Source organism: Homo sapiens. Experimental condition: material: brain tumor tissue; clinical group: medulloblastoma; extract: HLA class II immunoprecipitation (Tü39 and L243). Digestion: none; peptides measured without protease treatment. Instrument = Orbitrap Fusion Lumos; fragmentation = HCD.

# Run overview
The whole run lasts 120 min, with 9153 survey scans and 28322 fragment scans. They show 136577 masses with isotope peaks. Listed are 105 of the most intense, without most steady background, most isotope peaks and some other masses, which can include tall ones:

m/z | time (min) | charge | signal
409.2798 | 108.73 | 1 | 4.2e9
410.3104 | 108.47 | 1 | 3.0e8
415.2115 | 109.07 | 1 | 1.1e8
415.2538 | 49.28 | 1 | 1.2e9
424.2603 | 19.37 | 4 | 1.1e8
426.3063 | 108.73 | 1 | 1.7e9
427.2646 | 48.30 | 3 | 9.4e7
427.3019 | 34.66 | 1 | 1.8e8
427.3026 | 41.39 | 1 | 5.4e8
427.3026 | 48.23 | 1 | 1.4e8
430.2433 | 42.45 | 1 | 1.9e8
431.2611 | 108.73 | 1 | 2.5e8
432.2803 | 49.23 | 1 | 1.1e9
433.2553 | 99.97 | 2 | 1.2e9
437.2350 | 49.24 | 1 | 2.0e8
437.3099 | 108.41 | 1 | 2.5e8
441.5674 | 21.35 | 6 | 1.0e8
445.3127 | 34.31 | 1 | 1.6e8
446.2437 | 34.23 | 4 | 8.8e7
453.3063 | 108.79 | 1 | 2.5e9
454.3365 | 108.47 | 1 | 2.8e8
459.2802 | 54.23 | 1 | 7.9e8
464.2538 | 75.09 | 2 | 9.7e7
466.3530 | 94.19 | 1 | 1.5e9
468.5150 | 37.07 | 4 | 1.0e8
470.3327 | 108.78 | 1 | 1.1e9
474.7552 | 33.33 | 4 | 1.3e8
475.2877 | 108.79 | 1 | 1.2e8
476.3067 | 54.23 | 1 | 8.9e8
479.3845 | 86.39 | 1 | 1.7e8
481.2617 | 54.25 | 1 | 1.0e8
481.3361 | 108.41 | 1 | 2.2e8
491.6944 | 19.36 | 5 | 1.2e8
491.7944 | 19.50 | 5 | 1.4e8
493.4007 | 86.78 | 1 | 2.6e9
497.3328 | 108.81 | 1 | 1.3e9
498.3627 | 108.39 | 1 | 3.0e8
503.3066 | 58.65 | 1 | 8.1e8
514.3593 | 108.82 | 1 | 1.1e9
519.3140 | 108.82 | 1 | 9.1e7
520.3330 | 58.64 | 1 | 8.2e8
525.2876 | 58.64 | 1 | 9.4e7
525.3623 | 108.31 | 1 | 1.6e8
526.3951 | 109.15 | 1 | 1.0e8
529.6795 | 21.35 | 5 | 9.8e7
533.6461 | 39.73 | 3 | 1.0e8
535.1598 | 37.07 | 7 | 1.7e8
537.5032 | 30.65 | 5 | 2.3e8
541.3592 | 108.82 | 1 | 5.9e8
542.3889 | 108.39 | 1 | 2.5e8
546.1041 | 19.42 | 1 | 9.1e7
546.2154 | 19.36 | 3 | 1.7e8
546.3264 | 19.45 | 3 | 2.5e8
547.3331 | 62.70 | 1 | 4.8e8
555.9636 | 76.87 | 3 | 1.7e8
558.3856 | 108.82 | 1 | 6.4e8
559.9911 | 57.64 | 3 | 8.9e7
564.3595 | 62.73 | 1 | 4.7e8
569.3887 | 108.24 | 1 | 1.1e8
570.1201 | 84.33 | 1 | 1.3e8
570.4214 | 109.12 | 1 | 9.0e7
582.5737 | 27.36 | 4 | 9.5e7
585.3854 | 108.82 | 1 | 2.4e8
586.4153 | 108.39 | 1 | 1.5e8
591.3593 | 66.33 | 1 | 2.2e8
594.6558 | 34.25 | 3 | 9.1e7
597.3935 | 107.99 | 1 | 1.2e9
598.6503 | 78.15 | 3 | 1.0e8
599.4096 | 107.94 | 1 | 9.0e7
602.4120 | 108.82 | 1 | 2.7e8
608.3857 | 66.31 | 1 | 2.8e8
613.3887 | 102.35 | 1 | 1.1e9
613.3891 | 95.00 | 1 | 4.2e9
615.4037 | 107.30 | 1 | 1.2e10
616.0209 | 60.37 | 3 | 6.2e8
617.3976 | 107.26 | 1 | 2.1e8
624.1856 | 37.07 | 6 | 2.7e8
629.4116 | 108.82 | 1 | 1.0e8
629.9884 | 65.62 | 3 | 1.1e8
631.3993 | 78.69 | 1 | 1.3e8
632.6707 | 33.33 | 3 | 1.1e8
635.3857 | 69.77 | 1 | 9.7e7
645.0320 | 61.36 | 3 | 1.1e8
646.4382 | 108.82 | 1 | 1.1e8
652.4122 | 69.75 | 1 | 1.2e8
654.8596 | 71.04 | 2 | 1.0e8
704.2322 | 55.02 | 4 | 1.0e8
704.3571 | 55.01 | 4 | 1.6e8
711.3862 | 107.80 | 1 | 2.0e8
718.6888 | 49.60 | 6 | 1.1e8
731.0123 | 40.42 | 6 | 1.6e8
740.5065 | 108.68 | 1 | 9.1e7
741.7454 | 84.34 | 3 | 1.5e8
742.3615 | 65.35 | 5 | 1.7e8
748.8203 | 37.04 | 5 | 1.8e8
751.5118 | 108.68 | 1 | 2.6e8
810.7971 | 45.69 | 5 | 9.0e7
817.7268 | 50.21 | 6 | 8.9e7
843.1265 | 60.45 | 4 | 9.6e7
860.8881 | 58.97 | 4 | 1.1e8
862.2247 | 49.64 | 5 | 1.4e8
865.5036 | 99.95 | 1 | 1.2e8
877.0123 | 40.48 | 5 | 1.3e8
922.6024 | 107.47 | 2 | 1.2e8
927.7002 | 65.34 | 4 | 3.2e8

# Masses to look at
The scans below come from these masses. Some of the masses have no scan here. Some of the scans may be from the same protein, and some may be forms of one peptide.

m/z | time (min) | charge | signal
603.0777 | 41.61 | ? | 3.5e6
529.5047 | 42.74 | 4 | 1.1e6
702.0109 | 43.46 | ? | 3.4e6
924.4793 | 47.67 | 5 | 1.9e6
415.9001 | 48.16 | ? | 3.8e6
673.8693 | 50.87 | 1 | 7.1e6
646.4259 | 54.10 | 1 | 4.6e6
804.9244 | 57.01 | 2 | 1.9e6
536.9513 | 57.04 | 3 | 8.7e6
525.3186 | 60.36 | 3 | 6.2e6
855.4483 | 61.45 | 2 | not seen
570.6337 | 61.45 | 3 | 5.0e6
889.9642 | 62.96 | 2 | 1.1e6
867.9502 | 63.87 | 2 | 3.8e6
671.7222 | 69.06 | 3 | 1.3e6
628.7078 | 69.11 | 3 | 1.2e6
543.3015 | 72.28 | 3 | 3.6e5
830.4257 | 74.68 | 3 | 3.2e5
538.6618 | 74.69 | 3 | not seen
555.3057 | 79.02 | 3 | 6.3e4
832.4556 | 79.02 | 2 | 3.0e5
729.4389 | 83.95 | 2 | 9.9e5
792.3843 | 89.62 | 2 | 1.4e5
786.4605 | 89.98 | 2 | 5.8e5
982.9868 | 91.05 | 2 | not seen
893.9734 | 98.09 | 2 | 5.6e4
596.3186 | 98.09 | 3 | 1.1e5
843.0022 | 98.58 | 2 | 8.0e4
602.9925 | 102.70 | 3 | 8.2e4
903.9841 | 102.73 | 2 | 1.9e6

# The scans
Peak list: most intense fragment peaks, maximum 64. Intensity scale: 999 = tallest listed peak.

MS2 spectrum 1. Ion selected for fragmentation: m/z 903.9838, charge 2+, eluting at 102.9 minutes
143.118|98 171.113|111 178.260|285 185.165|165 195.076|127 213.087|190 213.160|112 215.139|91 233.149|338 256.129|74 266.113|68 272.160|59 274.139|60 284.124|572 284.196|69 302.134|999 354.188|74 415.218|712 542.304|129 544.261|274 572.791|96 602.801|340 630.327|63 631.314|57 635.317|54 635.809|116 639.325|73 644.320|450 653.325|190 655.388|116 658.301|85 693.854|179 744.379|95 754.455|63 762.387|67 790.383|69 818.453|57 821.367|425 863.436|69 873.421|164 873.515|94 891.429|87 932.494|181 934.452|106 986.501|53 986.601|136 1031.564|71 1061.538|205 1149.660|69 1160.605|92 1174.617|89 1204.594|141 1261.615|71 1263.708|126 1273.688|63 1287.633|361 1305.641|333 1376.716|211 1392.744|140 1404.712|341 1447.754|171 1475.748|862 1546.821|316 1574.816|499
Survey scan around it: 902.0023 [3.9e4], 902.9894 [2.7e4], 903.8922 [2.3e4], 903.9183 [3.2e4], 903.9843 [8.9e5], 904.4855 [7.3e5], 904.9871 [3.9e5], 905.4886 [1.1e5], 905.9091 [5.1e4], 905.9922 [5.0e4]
Interpreted peaks:
- 233.15: y2
- 873.52: y8
- 986.60: y9
- 1149.66: y10
- 1263.71: y11
- 1392.74: y12
- 302.13: b3
- 415.22: b4
- 544.26: b5
- 658.30: b6
- 821.37: b7
- 934.45: b8
- 1204.59: b10
- 602.80: b10²⁺
- 1305.64: b11
- 653.33: b11²⁺
- 1404.71: b12
- 1475.75: b13
- 1574.82: b14
- 215.14: y2-H2O
- 213.09: b2-H2O
- 284.12: b3-H2O
- 1287.63: b11-H2O
- 644.32: b11-H2O²⁺
- 693.85: b12-H2O²⁺
- 274.14: a3
- 1376.72: a12
- 1447.75: a13
- 1546.82: a14
- 143.12: internal VA-CO
- 171.11: internal VA
- 185.17: internal VI-CO
- 213.16: internal VI
- 272.16: internal SAL
- 284.20: internal AVI
Matches:
1. [Acetyl]-TSALENYINRTVAVIT 0.99

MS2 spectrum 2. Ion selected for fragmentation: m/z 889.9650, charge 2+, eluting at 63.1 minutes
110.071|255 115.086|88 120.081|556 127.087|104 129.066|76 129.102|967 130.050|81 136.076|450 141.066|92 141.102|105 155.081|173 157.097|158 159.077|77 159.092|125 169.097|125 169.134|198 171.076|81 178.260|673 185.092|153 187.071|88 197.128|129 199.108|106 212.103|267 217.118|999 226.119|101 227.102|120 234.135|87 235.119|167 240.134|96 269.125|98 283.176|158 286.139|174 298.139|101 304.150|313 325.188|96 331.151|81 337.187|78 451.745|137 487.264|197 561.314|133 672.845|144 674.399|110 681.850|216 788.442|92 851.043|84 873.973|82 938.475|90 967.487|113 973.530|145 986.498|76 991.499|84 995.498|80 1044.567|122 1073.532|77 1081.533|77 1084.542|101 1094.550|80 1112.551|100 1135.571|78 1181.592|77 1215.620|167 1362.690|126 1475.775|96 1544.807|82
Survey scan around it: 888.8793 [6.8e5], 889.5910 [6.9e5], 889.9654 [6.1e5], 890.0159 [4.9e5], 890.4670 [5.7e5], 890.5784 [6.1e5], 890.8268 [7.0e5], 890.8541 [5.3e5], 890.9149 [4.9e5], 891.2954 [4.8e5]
Interpreted peaks:
- 217.12: y2
- 304.15: y3
- 1544.81: y15
- 235.12: b2
- 561.31: b5
- 674.40: b6
- 788.44: b7
- 451.75: b8²⁺
- 973.53: b9
- 487.26: b9²⁺
- 1044.57: b10
- 1215.62: b12
- 1362.69: b13
- 681.85: b13²⁺
- 1475.78: b14
- 199.11: y2-H2O
- 286.14: y3-H2O
- 331.15: b3-H2O
- 672.85: b13-H2O²⁺
- 129.07: internal AG
- 157.10: internal SP-CO
- 185.09: internal SP
- 212.10: internal PN
- 325.19: internal PNI
- 110.07: Imm-H
- 120.08: Imm-F
Matches:
1. HPNIVINNAAGNFISPT 0.99

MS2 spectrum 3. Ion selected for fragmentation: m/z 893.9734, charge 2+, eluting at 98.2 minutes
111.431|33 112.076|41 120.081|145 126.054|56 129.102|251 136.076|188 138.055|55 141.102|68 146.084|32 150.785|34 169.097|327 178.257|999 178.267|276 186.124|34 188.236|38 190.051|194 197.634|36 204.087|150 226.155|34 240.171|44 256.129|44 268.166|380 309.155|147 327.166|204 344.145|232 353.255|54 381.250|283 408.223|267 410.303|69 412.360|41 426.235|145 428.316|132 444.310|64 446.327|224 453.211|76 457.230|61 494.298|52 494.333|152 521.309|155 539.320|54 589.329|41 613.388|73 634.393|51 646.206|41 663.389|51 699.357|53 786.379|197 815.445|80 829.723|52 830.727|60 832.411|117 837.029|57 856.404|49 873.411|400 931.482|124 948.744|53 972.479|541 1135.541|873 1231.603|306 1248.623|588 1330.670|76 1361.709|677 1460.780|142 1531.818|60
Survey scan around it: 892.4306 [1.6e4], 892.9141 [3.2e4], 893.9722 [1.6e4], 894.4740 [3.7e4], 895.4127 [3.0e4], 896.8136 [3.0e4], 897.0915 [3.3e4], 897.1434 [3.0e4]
Interpreted peaks:
- 453.21: y3
- 786.38: y6
- 873.41: y7
- 972.48: y8
- 1135.54: y9
- 1248.62: y10
- 1361.71: y11
- 1460.78: y12
- 1531.82: y13
- 256.13: b3
- 327.17: b4
- 426.24: b5
- 539.32: b6
- 1231.60: y10-NH3
- 309.16: b4-H2O
- 408.22: b5-H2O
- 521.31: b6-H2O
- 634.39: b7-H2O
- 141.10: internal AP-CO
- 169.10: internal AP
- 268.17: internal PAV
- 381.25: internal PAVL
- 494.33: internal PAVLL
- 120.08: Imm-F
- 136.08: Imm-Y
Matches:
1. SAPAVLLYVSSFVRDY 0.99

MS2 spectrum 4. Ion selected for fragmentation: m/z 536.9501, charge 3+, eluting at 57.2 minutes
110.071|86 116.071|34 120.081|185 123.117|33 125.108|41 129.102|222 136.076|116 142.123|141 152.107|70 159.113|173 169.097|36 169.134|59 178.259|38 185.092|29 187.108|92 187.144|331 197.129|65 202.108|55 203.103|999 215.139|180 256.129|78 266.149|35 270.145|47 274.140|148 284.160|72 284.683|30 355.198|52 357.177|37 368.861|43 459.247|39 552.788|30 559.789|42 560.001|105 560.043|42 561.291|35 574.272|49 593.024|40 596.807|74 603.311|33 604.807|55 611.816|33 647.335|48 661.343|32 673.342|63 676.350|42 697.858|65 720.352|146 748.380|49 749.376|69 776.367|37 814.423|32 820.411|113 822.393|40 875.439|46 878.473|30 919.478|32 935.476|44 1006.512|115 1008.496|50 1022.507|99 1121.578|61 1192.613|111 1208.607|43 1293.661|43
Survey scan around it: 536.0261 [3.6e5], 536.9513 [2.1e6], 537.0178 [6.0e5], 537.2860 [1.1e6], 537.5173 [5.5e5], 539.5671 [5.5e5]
Interpreted peaks:
- 203.10: y2
- 274.14: y3
- 661.34: y6
- 776.37: y7
- 875.44: y8
- 1022.51: y9
- 1121.58: y10
- 561.29: y10²⁺
- 1208.61: y11
- 604.81: y11²⁺
- 697.86: y13²⁺
- 748.38: y14²⁺
- 215.14: b2
- 611.82: b11²⁺
- 185.09: y2-H2O
- 256.13: y3-H2O
- 197.13: b2-H2O
- 284.16: b3-H2O
- 187.14: a2
- 159.11: internal SV-CO
- 169.10: internal AP
- 187.11: internal SV
- 459.25: internal HHLA
- 110.07: Imm-H
- 120.08: Imm-F
Matches:
1. LTSVSVFVDHHLAPS 0.99

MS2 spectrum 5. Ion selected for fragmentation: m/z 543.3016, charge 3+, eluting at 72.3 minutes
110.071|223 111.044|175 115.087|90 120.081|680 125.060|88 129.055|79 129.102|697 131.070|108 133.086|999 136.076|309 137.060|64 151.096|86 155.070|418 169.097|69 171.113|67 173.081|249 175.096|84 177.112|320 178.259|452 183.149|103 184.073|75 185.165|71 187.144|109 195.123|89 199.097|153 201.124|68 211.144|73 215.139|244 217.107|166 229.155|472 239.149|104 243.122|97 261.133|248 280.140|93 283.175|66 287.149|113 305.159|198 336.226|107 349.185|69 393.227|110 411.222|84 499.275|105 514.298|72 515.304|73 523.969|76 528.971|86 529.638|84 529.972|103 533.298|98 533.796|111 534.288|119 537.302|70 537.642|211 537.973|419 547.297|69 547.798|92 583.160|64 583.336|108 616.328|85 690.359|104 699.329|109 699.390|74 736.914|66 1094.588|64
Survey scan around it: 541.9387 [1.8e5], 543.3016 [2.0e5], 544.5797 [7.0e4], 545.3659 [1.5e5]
Interpreted peaks: nothing assigned
Matches: unassigned

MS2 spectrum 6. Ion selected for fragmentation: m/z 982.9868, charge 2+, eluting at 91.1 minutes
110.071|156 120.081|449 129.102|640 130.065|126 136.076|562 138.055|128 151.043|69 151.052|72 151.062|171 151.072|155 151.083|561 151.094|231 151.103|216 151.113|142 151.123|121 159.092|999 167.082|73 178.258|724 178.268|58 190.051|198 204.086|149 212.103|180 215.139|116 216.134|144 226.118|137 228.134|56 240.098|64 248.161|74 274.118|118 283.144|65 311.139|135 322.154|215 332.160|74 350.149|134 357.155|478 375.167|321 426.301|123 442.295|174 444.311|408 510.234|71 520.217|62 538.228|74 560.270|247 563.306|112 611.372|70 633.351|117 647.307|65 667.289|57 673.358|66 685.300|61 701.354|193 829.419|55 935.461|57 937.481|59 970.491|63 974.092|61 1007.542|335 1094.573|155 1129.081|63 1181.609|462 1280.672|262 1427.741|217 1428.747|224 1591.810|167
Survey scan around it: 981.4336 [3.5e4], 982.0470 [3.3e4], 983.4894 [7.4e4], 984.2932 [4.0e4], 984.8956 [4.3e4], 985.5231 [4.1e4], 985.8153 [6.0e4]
Interpreted peaks:
- 248.16: y2
- 563.31: y5
- 1007.54: y9
- 1094.57: y10
- 1181.61: y11
- 1280.67: y12
- 1427.74: y13
- 375.17: b3
- 538.23: b4
- 685.30: b5
- 357.16: b3-H2O
- 520.22: b4-H2O
- 667.29: b5-H2O
- 510.23: a4
- 332.16: internal SPF
- 560.27: internal PFSLD
- 673.36: internal PFSLDL
- 120.08: Imm-F
- 136.08: Imm-Y
- 159.09: Imm-W
- 1428.75: y13 M+1
Matches:
1. TSWYFVSSPFSLDLSKT 0.99

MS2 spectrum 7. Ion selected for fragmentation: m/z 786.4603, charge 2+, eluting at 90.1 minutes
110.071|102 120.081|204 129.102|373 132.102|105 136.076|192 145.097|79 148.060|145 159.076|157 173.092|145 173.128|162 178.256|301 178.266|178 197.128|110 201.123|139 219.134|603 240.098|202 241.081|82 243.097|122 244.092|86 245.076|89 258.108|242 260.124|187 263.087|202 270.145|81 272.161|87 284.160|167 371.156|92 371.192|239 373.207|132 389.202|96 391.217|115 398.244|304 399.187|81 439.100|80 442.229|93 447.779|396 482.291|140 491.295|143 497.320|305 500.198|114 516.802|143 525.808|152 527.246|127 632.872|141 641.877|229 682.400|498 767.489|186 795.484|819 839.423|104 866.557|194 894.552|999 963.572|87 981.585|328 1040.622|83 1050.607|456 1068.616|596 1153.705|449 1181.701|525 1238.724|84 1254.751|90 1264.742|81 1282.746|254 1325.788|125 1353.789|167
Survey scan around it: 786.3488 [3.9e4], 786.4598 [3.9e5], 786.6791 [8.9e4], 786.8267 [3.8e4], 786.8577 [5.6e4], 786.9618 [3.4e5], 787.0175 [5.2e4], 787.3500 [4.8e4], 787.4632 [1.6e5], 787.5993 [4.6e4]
Interpreted peaks:
- 132.10: y1
- 219.13: y2
- 391.22: y4
- 497.32: b4
- 682.40: b6
- 795.48: b7
- 398.24: b7²⁺
- 894.55: b8
- 447.78: b8²⁺
- 981.59: b9
- 491.30: b9²⁺
- 1068.62: b10
- 1181.70: b11
- 1282.75: b12
- 641.88: b12²⁺
- 1353.79: b13
- 201.12: y2-H2O
- 272.16: y3-H2O
- 373.21: y4-H2O
- 963.57: b9-H2O
- 482.29: b9-H2O²⁺
- 1050.61: b10-H2O
- 525.81: b10-H2O²⁺
- 1264.74: b12-H2O
- 632.87: b12-H2O²⁺
- 767.49: a7
- 866.56: a8
- 1040.62: a10
- 1153.71: a11
- 1254.75: a12
- 1325.79: a13
- 145.10: internal TA-CO
- 159.08: internal AS
- 173.09: internal TA
- 260.12: internal TAS
- 389.20: internal SSIT
Matches:
1. NRLIGQIVSSITASL 0.99

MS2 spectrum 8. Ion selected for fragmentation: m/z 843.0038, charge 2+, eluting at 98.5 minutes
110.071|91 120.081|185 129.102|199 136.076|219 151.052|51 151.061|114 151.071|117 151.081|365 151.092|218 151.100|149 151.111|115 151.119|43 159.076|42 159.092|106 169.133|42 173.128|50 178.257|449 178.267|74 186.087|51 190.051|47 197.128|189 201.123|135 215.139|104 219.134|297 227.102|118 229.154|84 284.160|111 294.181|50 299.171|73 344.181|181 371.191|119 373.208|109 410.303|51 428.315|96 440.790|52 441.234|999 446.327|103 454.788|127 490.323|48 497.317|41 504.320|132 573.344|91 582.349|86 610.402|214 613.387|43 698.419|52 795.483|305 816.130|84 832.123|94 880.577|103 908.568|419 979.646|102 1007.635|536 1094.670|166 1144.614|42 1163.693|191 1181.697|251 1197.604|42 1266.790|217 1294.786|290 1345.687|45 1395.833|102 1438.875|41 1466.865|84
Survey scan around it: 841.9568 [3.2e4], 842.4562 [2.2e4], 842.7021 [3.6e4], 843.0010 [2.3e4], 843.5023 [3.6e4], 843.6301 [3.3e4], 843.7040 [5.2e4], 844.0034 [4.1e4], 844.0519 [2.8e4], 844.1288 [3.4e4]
Against scan 7, this peptide measures about 113.09 Da heavier. Shared peaks include that scan's y2. Moved by the same mass, divided by the ion's charge: that scan's b4 to 610.40 (b5 here), b6 to 795.48 (b7 here), b7 to 908.57 (b8 here), b7²⁺ to 454.79 (b8²⁺ here), b8 to 1007.64 (b9 here).
Interpreted peaks:
- 219.13: y2
- 497.32: b4
- 610.40: b5
- 795.48: b7
- 908.57: b8
- 454.79: b8²⁺
- 1007.64: b9
- 504.32: b9²⁺
- 1094.67: b10
- 1181.70: b11
- 1294.79: b12
- 1395.83: b13
- 698.42: b13²⁺
- 1466.87: b14
- 201.12: y2-H2O
- 373.21: y4-H2O
- 1163.69: b11-H2O
- 582.35: b11-H2O²⁺
- 880.58: a8
- 979.65: a9
- 1266.79: a12
- 1438.88: a14
- 299.17: internal IGQ
Matches:
1. LNRLIGQIVSSITASL 0.99

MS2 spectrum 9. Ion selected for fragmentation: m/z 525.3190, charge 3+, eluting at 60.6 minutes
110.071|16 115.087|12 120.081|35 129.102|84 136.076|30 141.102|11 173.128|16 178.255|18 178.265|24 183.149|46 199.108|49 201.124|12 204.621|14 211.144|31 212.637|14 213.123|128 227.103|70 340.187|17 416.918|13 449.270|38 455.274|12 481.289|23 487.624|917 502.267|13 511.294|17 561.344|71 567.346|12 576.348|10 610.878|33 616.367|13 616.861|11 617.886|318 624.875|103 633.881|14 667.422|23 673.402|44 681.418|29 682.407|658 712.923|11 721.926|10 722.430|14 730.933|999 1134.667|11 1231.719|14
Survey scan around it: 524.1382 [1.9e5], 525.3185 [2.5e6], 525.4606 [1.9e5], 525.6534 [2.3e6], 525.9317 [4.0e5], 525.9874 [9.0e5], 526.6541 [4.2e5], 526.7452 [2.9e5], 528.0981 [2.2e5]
Interpreted peaks:
- 213.12: y2
- 561.34: y10²⁺
- 617.89: y11²⁺
- 682.41: y12²⁺
- 455.27: y12³⁺
- 730.93: y13²⁺
- 487.62: y13³⁺
- 211.14: b2
- 340.19: b3
- 576.35: b10²⁺
- 624.88: b11²⁺
- 681.42: b12²⁺
- 673.40: y12-H2O²⁺
- 721.93: y13-H2O²⁺
- 1134.67: b10-NH3
- 567.35: b10-H2O²⁺
- 1231.72: b11-NH3
- 616.37: b11-NH3²⁺
- 183.15: a2
- 173.13: internal IS-CO
- 199.11: internal PE-CO
- 201.12: internal IS
- 227.10: internal PE
- 722.43: y13-H2O²⁺ M+1
Matches:
1. LPEISSIRRVPLPP 0.99

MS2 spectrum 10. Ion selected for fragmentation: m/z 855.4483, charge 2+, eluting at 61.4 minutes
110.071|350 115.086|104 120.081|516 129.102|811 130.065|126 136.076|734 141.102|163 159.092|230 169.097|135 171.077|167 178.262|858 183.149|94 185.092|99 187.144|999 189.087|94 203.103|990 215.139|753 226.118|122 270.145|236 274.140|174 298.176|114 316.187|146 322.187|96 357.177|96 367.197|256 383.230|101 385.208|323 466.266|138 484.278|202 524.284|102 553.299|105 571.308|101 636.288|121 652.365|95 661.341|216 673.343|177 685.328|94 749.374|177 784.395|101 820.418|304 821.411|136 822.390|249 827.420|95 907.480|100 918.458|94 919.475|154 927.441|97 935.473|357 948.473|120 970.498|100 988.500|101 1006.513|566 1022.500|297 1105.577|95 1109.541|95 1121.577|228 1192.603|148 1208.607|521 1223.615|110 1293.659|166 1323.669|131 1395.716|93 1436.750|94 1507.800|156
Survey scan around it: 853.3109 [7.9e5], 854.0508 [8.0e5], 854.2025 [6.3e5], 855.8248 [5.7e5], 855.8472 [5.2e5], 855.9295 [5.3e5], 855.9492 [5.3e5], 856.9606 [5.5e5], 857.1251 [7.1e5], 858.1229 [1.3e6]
Against scan 4, this peptide measures about 101.05 Da heavier. The peaks in common include that scan's y2, y3, y6, y9, y10 and y11. Shifted by that mass: scan 4's b2 to 316.19 (b3 here).
Interpreted peaks:
- 203.10: y2
- 274.14: y3
- 524.28: y5
- 661.34: y6
- 1022.50: y9
- 1121.58: y10
- 1208.61: y11
- 215.14: b2
- 316.19: b3
- 1323.67: b12
- 1436.75: b13
- 1507.80: b14
- 185.09: y2-H2O
- 298.18: b3-H2O
- 385.21: b4-H2O
- 484.28: b5-H2O
- 571.31: b6-H2O
- 187.14: a2
- 141.10: internal AP-CO
- 169.10: internal AP
- 171.08: internal TS-H2O
- 189.09: internal TS
- 322.19: internal HLA
- 110.07: Imm-H
- 120.08: Imm-F
Matches:
1. TLTSVSVFVDHHLAPS 0.99

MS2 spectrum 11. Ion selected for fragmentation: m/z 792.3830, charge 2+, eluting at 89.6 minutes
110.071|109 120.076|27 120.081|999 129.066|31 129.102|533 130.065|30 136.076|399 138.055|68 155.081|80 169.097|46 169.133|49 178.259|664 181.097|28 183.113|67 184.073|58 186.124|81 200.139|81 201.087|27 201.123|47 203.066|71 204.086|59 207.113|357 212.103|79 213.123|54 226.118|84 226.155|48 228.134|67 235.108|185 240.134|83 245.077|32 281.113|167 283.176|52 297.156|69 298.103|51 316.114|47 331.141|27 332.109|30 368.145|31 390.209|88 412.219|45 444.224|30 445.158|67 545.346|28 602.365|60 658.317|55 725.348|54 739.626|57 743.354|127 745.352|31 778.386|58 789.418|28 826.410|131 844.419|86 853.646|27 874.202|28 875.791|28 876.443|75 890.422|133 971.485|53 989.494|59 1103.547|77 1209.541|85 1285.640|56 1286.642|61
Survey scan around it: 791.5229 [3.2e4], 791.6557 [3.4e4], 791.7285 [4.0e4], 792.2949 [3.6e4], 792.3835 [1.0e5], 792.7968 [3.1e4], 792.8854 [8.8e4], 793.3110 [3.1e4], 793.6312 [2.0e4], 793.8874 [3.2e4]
Interpreted peaks:
- 281.11: y2
- 368.15: y3
- 201.09: b2
- 316.11: b3
- 445.16: b4
- 743.35: b7
- 890.42: b8
- 989.49: b9
- 1103.55: b11
- 298.10: b3-H2O
- 725.35: b7-H2O
- 971.49: b9-H2O
- 1285.64: b13-H2O
- 228.13: internal GGL
- 332.11: internal SDE
- 120.08: Imm-F
- 1286.64: b13-H2O M+1
Matches:
1. [Acetyl]-ASDEGKLFVGGLSFD 0.99

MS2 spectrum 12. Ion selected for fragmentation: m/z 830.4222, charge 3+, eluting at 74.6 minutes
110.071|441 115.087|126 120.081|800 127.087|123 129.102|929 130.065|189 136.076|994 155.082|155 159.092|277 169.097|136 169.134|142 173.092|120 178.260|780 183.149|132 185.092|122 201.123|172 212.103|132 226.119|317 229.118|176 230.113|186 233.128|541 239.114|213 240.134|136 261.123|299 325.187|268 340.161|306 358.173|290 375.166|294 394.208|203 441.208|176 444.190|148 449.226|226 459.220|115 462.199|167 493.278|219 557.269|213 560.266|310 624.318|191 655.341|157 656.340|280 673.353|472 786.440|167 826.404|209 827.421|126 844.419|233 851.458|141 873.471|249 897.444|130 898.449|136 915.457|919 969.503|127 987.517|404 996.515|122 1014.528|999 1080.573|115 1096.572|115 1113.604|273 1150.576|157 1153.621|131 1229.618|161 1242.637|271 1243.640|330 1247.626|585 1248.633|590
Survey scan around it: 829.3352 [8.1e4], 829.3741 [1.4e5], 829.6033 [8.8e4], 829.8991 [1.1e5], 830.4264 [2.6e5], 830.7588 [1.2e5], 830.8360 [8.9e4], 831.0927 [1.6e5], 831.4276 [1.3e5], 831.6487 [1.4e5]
Interpreted peaks:
- 358.17: y3
- 459.22: y4
- 230.11: y4²⁺
- 560.27: y5
- 673.35: y6
- 786.44: y7
- 873.47: y8
- 987.52: y9
- 1150.58: y10
- 1247.63: y11
- 624.32: y11²⁺
- 261.12: b2
- 557.27: b5
- 656.34: b6
- 844.42: b8
- 915.46: b9
- 1014.53: b10
- 1113.60: b11
- 1242.64: b12
- 340.16: y3-H2O
- 441.21: y4-H2O
- 655.34: y6-H2O
- 969.50: y9-H2O
- 1229.62: y11-H2O
- 826.40: b8-H2O
- 897.44: b9-H2O
- 996.52: b10-H2O
- 1096.57: b11-NH3
- 233.13: a2
- 155.08: internal TA-H2O
- 169.10: internal PA
- 173.09: internal TA
- 201.12: internal SI
- 226.12: internal PQ
- 229.12: internal VE
- 239.11: internal TH
- 325.19: internal PQV
- 375.17: internal PYN
- 394.21: internal PAPQ
- 462.20: internal PYNS
- 493.28: internal PAPQV
- 110.07: Imm-H
- 136.08: Imm-Y
- 898.45: b9-H2O M+1
- 1243.64: b12 M+1
- 1248.63: y11 M+1
Matches:
1. YPAPQVSTAVVEPYNSILTTHTT 0.99

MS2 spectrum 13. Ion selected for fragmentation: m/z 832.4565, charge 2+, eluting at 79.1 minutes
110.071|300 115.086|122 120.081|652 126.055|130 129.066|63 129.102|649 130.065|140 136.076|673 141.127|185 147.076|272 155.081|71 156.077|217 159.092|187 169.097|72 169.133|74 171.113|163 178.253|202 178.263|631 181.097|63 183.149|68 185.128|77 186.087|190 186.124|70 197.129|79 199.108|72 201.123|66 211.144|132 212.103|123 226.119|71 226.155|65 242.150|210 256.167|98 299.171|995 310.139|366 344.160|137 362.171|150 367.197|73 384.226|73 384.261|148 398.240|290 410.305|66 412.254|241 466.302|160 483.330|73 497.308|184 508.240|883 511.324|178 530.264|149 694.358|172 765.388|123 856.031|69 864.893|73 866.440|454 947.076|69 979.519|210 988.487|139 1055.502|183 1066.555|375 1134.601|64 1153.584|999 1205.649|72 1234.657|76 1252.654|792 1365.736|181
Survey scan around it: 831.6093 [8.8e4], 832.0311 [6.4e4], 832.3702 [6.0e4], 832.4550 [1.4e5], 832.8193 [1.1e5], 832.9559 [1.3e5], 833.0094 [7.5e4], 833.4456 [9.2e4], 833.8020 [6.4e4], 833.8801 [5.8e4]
Interpreted peaks:
- 694.36: y6
- 765.39: y7
- 866.44: y8
- 979.52: y9
- 1066.56: y10
- 1153.58: y11
- 1252.65: y12
- 1365.74: y13
- 171.11: b2
- 299.17: b3
- 412.25: b4
- 511.32: b5
- 384.26: a4
- 483.33: a5
- 398.24: internal GQIV
- 120.08: Imm-F
Matches:
1. IGQIVSSITASLRFDG 0.99

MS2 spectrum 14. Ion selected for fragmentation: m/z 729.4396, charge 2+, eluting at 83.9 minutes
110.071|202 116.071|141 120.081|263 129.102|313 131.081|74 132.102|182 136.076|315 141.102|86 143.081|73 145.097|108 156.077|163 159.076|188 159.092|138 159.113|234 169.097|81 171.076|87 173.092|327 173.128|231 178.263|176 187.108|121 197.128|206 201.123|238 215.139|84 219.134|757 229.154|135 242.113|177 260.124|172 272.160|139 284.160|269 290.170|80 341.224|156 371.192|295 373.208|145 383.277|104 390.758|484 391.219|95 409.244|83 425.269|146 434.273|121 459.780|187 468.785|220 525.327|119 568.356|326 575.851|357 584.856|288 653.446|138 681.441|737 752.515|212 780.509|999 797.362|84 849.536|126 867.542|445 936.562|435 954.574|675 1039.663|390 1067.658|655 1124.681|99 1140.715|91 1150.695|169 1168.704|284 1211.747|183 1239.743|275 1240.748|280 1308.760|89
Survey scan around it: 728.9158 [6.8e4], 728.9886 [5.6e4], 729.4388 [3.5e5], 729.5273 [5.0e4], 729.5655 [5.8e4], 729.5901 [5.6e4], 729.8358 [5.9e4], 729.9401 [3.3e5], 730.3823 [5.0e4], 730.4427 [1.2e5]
Relative to scan 7, this peptide measures about 114.04 Da lighter. The peaks in common include that scan's y1, y2 and y4. Shifted by that mass, divided by the ion's charge: scan 7's b4 to 383.28 (b3 here), b6 to 568.36 (b5 here), b7 to 681.44 (b6 here), b8 to 780.51 (b7 here), b8²⁺ to 390.76 (b7²⁺ here).
Interpreted peaks:
- 132.10: y1
- 219.13: y2
- 290.17: y3
- 391.22: y4
- 383.28: b3
- 568.36: b5
- 681.44: b6
- 780.51: b7
- 390.76: b7²⁺
- 867.54: b8
- 434.27: b8²⁺
- 954.57: b9
- 1067.66: b10
- 1168.70: b11
- 584.86: b11²⁺
- 1239.74: b12
- 201.12: y2-H2O
- 272.16: y3-H2O
- 373.21: y4-H2O
- 849.54: b8-H2O
- 425.27: b8-H2O²⁺
- 936.56: b9-H2O
- 468.79: b9-H2O²⁺
- 525.33: b10-H2O²⁺
- 1150.70: b11-H2O
- 575.85: b11-H2O²⁺
- 1308.76: b13-H2O
- 653.45: a6
- 752.52: a7
- 1039.66: a10
- 1140.72: a11
- 1211.75: a12
- 131.08: internal AS-CO
- 145.10: internal TA-CO
- 159.08: internal AS
- 159.11: internal VS-CO
- 169.10: internal VS-H2O
- 173.09: internal TA
- 187.11: internal VS
- 197.13: internal IT-H2O
- 215.14: internal IT
- 242.11: internal TAS-H2O
- 260.12: internal TAS
- 1240.75: b12 M+1
Matches:
1. RLIGQIVSSITASL 0.99

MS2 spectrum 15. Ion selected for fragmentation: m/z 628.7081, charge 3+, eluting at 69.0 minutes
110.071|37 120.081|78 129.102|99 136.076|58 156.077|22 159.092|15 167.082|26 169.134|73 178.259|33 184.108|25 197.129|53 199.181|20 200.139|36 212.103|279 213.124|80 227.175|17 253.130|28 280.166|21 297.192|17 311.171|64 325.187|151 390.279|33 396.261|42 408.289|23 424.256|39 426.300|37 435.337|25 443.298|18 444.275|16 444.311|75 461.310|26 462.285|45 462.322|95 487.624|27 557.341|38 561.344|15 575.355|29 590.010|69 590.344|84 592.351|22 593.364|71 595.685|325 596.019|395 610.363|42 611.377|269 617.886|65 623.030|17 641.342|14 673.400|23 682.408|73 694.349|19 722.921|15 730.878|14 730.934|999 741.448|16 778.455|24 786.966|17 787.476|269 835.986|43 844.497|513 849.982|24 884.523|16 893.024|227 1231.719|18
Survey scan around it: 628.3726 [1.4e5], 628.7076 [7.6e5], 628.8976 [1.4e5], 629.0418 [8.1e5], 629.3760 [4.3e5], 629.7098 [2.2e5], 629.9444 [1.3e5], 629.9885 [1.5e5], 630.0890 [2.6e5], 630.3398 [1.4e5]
Compared with scan 9, this peptide measures about 310.17 Da heavier. The peaks in common include scan 9's y2, y10²⁺, y11²⁺, y12²⁺ and y13²⁺.
Interpreted peaks:
- 213.12: y2
- 561.34: y10²⁺
- 617.89: y11²⁺
- 682.41: y12²⁺
- 730.93: y13²⁺
- 787.48: y14²⁺
- 844.50: y15²⁺
- 893.02: y16²⁺
- 595.69: y16³⁺
- 197.13: b2
- 311.17: b3
- 424.26: b4
- 673.40: y12-H2O²⁺
- 835.99: y15-NH3²⁺
- 722.92: b13-NH3²⁺
- 169.13: a2
- 396.26: a4
- 623.03: precursor-NH3³⁺
- 184.11: internal PN-CO
- 212.10: internal PN
- 325.19: internal PNL
- 596.02: y16³⁺ M+1
Matches:
1. VPNLPEISSIRRVPLPP 0.99

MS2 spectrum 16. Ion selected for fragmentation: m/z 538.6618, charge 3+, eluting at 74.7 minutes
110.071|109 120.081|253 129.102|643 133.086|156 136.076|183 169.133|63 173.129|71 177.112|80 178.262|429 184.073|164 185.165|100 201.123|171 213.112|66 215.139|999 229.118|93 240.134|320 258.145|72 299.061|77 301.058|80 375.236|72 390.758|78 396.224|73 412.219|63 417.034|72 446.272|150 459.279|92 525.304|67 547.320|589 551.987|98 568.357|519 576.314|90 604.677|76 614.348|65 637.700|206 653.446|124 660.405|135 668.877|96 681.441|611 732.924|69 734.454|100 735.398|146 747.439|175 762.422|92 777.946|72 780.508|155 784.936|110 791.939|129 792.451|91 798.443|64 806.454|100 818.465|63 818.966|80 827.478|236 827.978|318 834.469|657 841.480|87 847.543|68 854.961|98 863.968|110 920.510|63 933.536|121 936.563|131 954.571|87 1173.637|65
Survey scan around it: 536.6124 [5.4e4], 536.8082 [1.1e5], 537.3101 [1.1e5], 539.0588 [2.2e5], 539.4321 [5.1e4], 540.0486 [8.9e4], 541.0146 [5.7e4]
Against scan 14, this peptide measures about 156.10 Da heavier. Shared peaks include scan 14's b5, b6, b7, b7²⁺ and b9. Moved by the same mass: scan 14's y2 to 375.24 (y3 here), y3 to 446.27 (y4 here), y4 to 547.32 (y5 here).
Interpreted peaks:
- 375.24: y3
- 446.27: y4
- 547.32: y5
- 660.41: y6
- 747.44: y7
- 834.47: y8
- 933.54: y9
- 568.36: b5
- 681.44: b6
- 780.51: b7
- 390.76: b7²⁺
- 954.57: b9
- 936.56: b9-H2O
- 653.45: a6
Matches:
1. RLIGQIVSSITASLR 0.99

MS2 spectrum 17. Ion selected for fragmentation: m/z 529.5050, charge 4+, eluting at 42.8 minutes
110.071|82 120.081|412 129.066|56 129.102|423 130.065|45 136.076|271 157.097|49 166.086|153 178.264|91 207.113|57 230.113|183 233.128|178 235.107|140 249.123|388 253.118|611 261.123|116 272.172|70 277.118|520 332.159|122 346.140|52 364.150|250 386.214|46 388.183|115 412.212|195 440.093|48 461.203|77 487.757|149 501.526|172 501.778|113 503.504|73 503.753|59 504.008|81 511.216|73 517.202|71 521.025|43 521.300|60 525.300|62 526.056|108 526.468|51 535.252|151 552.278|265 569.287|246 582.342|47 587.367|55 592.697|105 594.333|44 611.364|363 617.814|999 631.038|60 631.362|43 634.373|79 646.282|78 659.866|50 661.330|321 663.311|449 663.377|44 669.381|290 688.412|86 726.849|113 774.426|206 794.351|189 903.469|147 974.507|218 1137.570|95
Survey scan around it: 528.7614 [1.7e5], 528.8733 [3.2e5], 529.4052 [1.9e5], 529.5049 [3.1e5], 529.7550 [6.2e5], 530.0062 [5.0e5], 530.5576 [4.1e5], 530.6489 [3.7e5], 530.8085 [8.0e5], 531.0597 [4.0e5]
Interpreted peaks:
- 272.17: y2
- 386.21: y3
- 611.36: y5
- 774.43: y6
- 903.47: y7
- 974.51: y8
- 487.76: y8²⁺
- 1137.57: y9
- 569.29: y9²⁺
- 617.81: y10²⁺
- 412.21: y10³⁺
- 661.33: y11²⁺
- 726.85: y12²⁺
- 388.18: b4
- 535.25: b5
- 663.31: b6
- 332.16: b6²⁺
- 794.35: b7
- 594.33: y5-NH3
- 646.28: b6-NH3
- 207.11: internal YA-CO
- 233.13: internal PY-CO
- 235.11: internal YA
- 261.12: internal PY
- 346.14: internal YAE-H2O
- 364.15: internal YAE
- 461.20: internal PYAE
- 120.08: Imm-F
- 136.08: Imm-Y
Matches:
1. KSGDFQMSPYAEYPKNPR 0.99

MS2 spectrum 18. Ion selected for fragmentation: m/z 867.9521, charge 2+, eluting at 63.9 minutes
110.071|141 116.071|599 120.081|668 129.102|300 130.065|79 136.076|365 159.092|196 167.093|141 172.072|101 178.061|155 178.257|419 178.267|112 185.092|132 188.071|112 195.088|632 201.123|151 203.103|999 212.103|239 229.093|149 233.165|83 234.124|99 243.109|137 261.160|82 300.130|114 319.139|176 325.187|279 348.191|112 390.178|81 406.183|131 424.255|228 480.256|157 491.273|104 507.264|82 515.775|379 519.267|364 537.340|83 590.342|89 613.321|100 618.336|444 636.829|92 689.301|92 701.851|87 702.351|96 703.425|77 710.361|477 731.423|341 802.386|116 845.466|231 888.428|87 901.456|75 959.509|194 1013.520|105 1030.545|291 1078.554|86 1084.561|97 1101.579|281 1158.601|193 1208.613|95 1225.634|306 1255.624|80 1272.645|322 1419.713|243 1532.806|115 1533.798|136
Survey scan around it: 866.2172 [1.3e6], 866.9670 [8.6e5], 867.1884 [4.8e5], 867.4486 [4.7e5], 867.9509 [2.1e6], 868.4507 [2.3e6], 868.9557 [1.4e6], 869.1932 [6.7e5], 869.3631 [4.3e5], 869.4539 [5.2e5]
Interpreted peaks:
- 116.07: y1
- 203.10: y2
- 195.09: b2
- 406.18: b4
- 519.27: b5
- 618.34: b6
- 731.42: b7
- 845.47: b8
- 959.51: b9
- 480.26: b9²⁺
- 1030.55: b10
- 515.78: b10²⁺
- 1101.58: b11
- 1158.60: b12
- 1272.65: b13
- 636.83: b13²⁺
- 1419.71: b14
- 710.36: b14²⁺
- 1532.81: b15
- 185.09: y2-H2O
- 1013.52: b10-NH3
- 507.26: b10-NH3²⁺
- 1084.56: b11-NH3
- 1255.62: b13-NH3
- 701.85: b14-NH3²⁺
- 167.09: a2
- 491.27: a5
- 590.34: a6
- 703.43: a7
- 172.07: internal GN
- 201.12: internal IS
- 212.10: internal PN
- 229.09: internal NN
- 233.17: internal FI-CO
- 243.11: internal AGN
- 261.16: internal FI
- 300.13: internal NNA
- 319.14: internal GNF
- 325.19: internal PNI
- 348.19: internal FIS
- 390.18: internal AGNF
- 424.26: internal PNIV
- 537.34: internal PNIVI
- 110.07: Imm-H
- 120.08: Imm-F
- 702.35: b14-NH3²⁺ M+1
- 1533.80: b15 M+1
Matches:
1. GHPNIVINNAAGNFISP 0.99

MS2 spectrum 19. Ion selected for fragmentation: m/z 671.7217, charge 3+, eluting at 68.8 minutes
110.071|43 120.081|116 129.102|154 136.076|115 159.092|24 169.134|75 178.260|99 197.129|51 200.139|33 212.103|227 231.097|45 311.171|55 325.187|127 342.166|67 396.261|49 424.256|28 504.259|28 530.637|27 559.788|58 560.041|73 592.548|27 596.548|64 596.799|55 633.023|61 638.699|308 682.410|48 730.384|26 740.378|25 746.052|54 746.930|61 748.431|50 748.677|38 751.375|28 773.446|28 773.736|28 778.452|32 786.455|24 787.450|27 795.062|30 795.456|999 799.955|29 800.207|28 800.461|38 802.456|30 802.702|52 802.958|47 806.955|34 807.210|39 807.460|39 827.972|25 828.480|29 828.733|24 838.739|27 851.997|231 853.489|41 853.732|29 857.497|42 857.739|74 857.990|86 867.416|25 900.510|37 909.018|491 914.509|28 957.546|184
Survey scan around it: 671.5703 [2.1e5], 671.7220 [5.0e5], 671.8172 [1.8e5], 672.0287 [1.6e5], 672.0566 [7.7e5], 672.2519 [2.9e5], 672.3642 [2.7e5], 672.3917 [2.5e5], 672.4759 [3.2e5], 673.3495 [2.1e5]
Compared with scan 15, this peptide measures about 129.04 Da heavier. Recurring here: scan 15's b2, b3 and b4. Moved by the same mass, divided by the ion's charge: scan 15's y2 to 342.17 (y3 here), y11²⁺ to 682.41 (y12²⁺ here), y12²⁺ to 746.93 (y13²⁺ here), y13²⁺ to 795.46 (y14²⁺ here), y14²⁺ to 852.00 (y15²⁺ here).
Interpreted peaks:
- 342.17: y3
- 682.41: y12²⁺
- 746.93: y13²⁺
- 795.46: y14²⁺
- 852.00: y15²⁺
- 909.02: y16²⁺
- 957.55: y17²⁺
- 638.70: y17³⁺
- 197.13: b2
- 311.17: b3
- 424.26: b4
- 786.46: y14-H2O²⁺
- 900.51: y16-NH3²⁺
- 169.13: a2
- 396.26: a4
- 212.10: internal PN
- 325.19: internal PNL
Matches:
1. VPNLPEISSIRRVPLPPE 0.90

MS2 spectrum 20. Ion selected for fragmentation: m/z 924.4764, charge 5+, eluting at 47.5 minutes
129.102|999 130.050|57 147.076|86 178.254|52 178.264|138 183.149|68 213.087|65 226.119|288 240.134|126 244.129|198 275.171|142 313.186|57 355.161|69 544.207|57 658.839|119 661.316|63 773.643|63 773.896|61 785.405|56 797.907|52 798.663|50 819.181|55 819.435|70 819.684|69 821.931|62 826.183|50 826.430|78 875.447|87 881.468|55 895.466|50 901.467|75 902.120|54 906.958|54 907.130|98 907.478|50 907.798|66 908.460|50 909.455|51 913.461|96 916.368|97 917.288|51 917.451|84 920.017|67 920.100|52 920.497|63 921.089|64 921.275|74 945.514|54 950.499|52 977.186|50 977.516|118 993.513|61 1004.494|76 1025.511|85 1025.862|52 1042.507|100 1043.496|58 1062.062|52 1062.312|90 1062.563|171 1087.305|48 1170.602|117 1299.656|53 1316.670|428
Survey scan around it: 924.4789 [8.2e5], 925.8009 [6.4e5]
Interpreted peaks: nothing assigned
Matches: unassigned

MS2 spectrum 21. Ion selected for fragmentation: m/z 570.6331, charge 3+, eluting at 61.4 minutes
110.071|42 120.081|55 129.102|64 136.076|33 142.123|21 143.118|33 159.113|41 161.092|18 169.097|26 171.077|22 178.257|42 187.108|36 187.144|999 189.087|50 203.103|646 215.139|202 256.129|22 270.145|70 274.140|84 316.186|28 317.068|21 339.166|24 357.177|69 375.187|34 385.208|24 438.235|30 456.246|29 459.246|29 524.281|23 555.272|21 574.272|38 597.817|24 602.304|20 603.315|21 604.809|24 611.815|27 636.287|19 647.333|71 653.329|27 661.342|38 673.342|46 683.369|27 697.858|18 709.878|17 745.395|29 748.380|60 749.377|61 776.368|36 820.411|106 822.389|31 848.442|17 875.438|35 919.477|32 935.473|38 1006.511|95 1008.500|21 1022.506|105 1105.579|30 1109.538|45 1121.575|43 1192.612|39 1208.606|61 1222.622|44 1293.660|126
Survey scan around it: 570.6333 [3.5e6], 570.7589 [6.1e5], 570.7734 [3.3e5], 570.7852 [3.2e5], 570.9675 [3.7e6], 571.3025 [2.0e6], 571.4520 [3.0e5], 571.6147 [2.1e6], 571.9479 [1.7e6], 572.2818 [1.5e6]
The same neutral mass as scan 10, in a different charge state and at about the same time. Recurring here: scan 10's b3, y2, y3, y5, y6, y9, y10 and y11.
Interpreted peaks:
- 203.10: y2
- 274.14: y3
- 524.28: y5
- 661.34: y6
- 776.37: y7
- 875.44: y8
- 1022.51: y9
- 1121.58: y10
- 1208.61: y11
- 604.81: y11²⁺
- 697.86: y13²⁺
- 748.38: y14²⁺
- 215.14: b2
- 316.19: b3
- 256.13: y3-H2O
- 385.21: b4-H2O
- 653.33: b12-H2O²⁺
- 709.88: b13-H2O²⁺
- 745.40: b14-H2O²⁺
- 187.14: a2
- 159.11: internal SV-CO
- 161.09: internal TS-CO
- 169.10: internal AP
- 171.08: internal TS-H2O
- 187.11: internal SV
- 189.09: internal TS
- 375.19: internal TSVS
- 459.25: internal HHLA
- 110.07: Imm-H
- 120.08: Imm-F
Matches:
1. TLTSVSVFVDHHLAPS 0.99

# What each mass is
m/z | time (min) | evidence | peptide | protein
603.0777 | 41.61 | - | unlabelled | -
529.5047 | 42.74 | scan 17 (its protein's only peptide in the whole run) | KSGDFQMSPYAEYPKNPR | HEG1 (rests on one peptide)
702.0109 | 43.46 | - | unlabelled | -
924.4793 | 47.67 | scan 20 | unlabelled | -
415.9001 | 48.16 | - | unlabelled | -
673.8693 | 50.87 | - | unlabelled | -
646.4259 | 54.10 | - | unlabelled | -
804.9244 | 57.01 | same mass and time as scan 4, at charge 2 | LTSVSVFVDHHLAPS | C4A (or a close relative)
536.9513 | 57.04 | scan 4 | LTSVSVFVDHHLAPS | C4A (or a close relative)
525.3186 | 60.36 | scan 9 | LPEISSIRRVPLPP | NUP155
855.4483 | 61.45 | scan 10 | TLTSVSVFVDHHLAPS | C4A (or a close relative)
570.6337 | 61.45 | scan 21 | TLTSVSVFVDHHLAPS | C4A (or a close relative)
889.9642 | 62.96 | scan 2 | HPNIVINNAAGNFISPT | DECR1
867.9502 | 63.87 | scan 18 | GHPNIVINNAAGNFISP | DECR1
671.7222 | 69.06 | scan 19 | VPNLPEISSIRRVPLPPE | NUP155
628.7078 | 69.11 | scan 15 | VPNLPEISSIRRVPLPP | NUP155
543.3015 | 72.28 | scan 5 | unlabelled | -
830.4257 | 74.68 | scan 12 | YPAPQVSTAVVEPYNSILTTHTT | TUBA1A (or a close relative)
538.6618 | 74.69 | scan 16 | RLIGQIVSSITASLR | TUBA1A (or a close relative)
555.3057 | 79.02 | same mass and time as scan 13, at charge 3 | IGQIVSSITASLRFDG | TUBA1A (or a close relative)
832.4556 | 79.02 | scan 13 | IGQIVSSITASLRFDG | TUBA1A (or a close relative)
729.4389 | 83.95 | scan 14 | RLIGQIVSSITASL | TUBA1A (or a close relative)
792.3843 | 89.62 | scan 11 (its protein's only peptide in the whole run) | [Acetyl]-ASDEGKLFVGGLSFD | CIRBP (rests on one peptide)
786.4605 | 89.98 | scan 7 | NRLIGQIVSSITASL | TUBA1A (or a close relative)
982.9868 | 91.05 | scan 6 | TSWYFVSSPFSLDLSKT | C4A (or a close relative)
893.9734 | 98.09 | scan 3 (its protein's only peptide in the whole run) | SAPAVLLYVSSFVRDY | CNTNAP1 (rests on one peptide)
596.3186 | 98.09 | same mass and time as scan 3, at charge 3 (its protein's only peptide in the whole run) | SAPAVLLYVSSFVRDY | CNTNAP1 (rests on one peptide)
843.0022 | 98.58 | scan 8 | LNRLIGQIVSSITASL | TUBA1A (or a close relative)
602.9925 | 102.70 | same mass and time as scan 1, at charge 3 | [Acetyl]-TSALENYINRTVAVIT | LSM8
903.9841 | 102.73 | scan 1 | [Acetyl]-TSALENYINRTVAVIT | LSM8

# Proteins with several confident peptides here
- Scans 2 and 18: 2 peptides of 2,4-dienoyl-CoA reductase [(3E)-enoyl-CoA-producing], mitochondrial (DECR1, Q16698). These scans cover residues 136-153 of its 335 residues.
- Scans 4, 6, 10 and 21: 3 peptides of Complement C4-A (C4A, P0C0L4). These scans cover residues 358-374 and 525-540 of its 1744 residues. Each could also come from a close relative.
- Scans 7, 8, 12, 13, 14 and 16: 6 peptides of Tubulin alpha-1A chain (TUBA1A, Q71U36). These scans cover residues 172-194 and 227-246 of its 451 residues. Each could also come from a close relative.
- Scans 9, 15 and 19: 3 peptides of Nuclear pore complex protein Nup155 (NUP155, O75694). These scans cover residues 75-92 of its 1391 residues.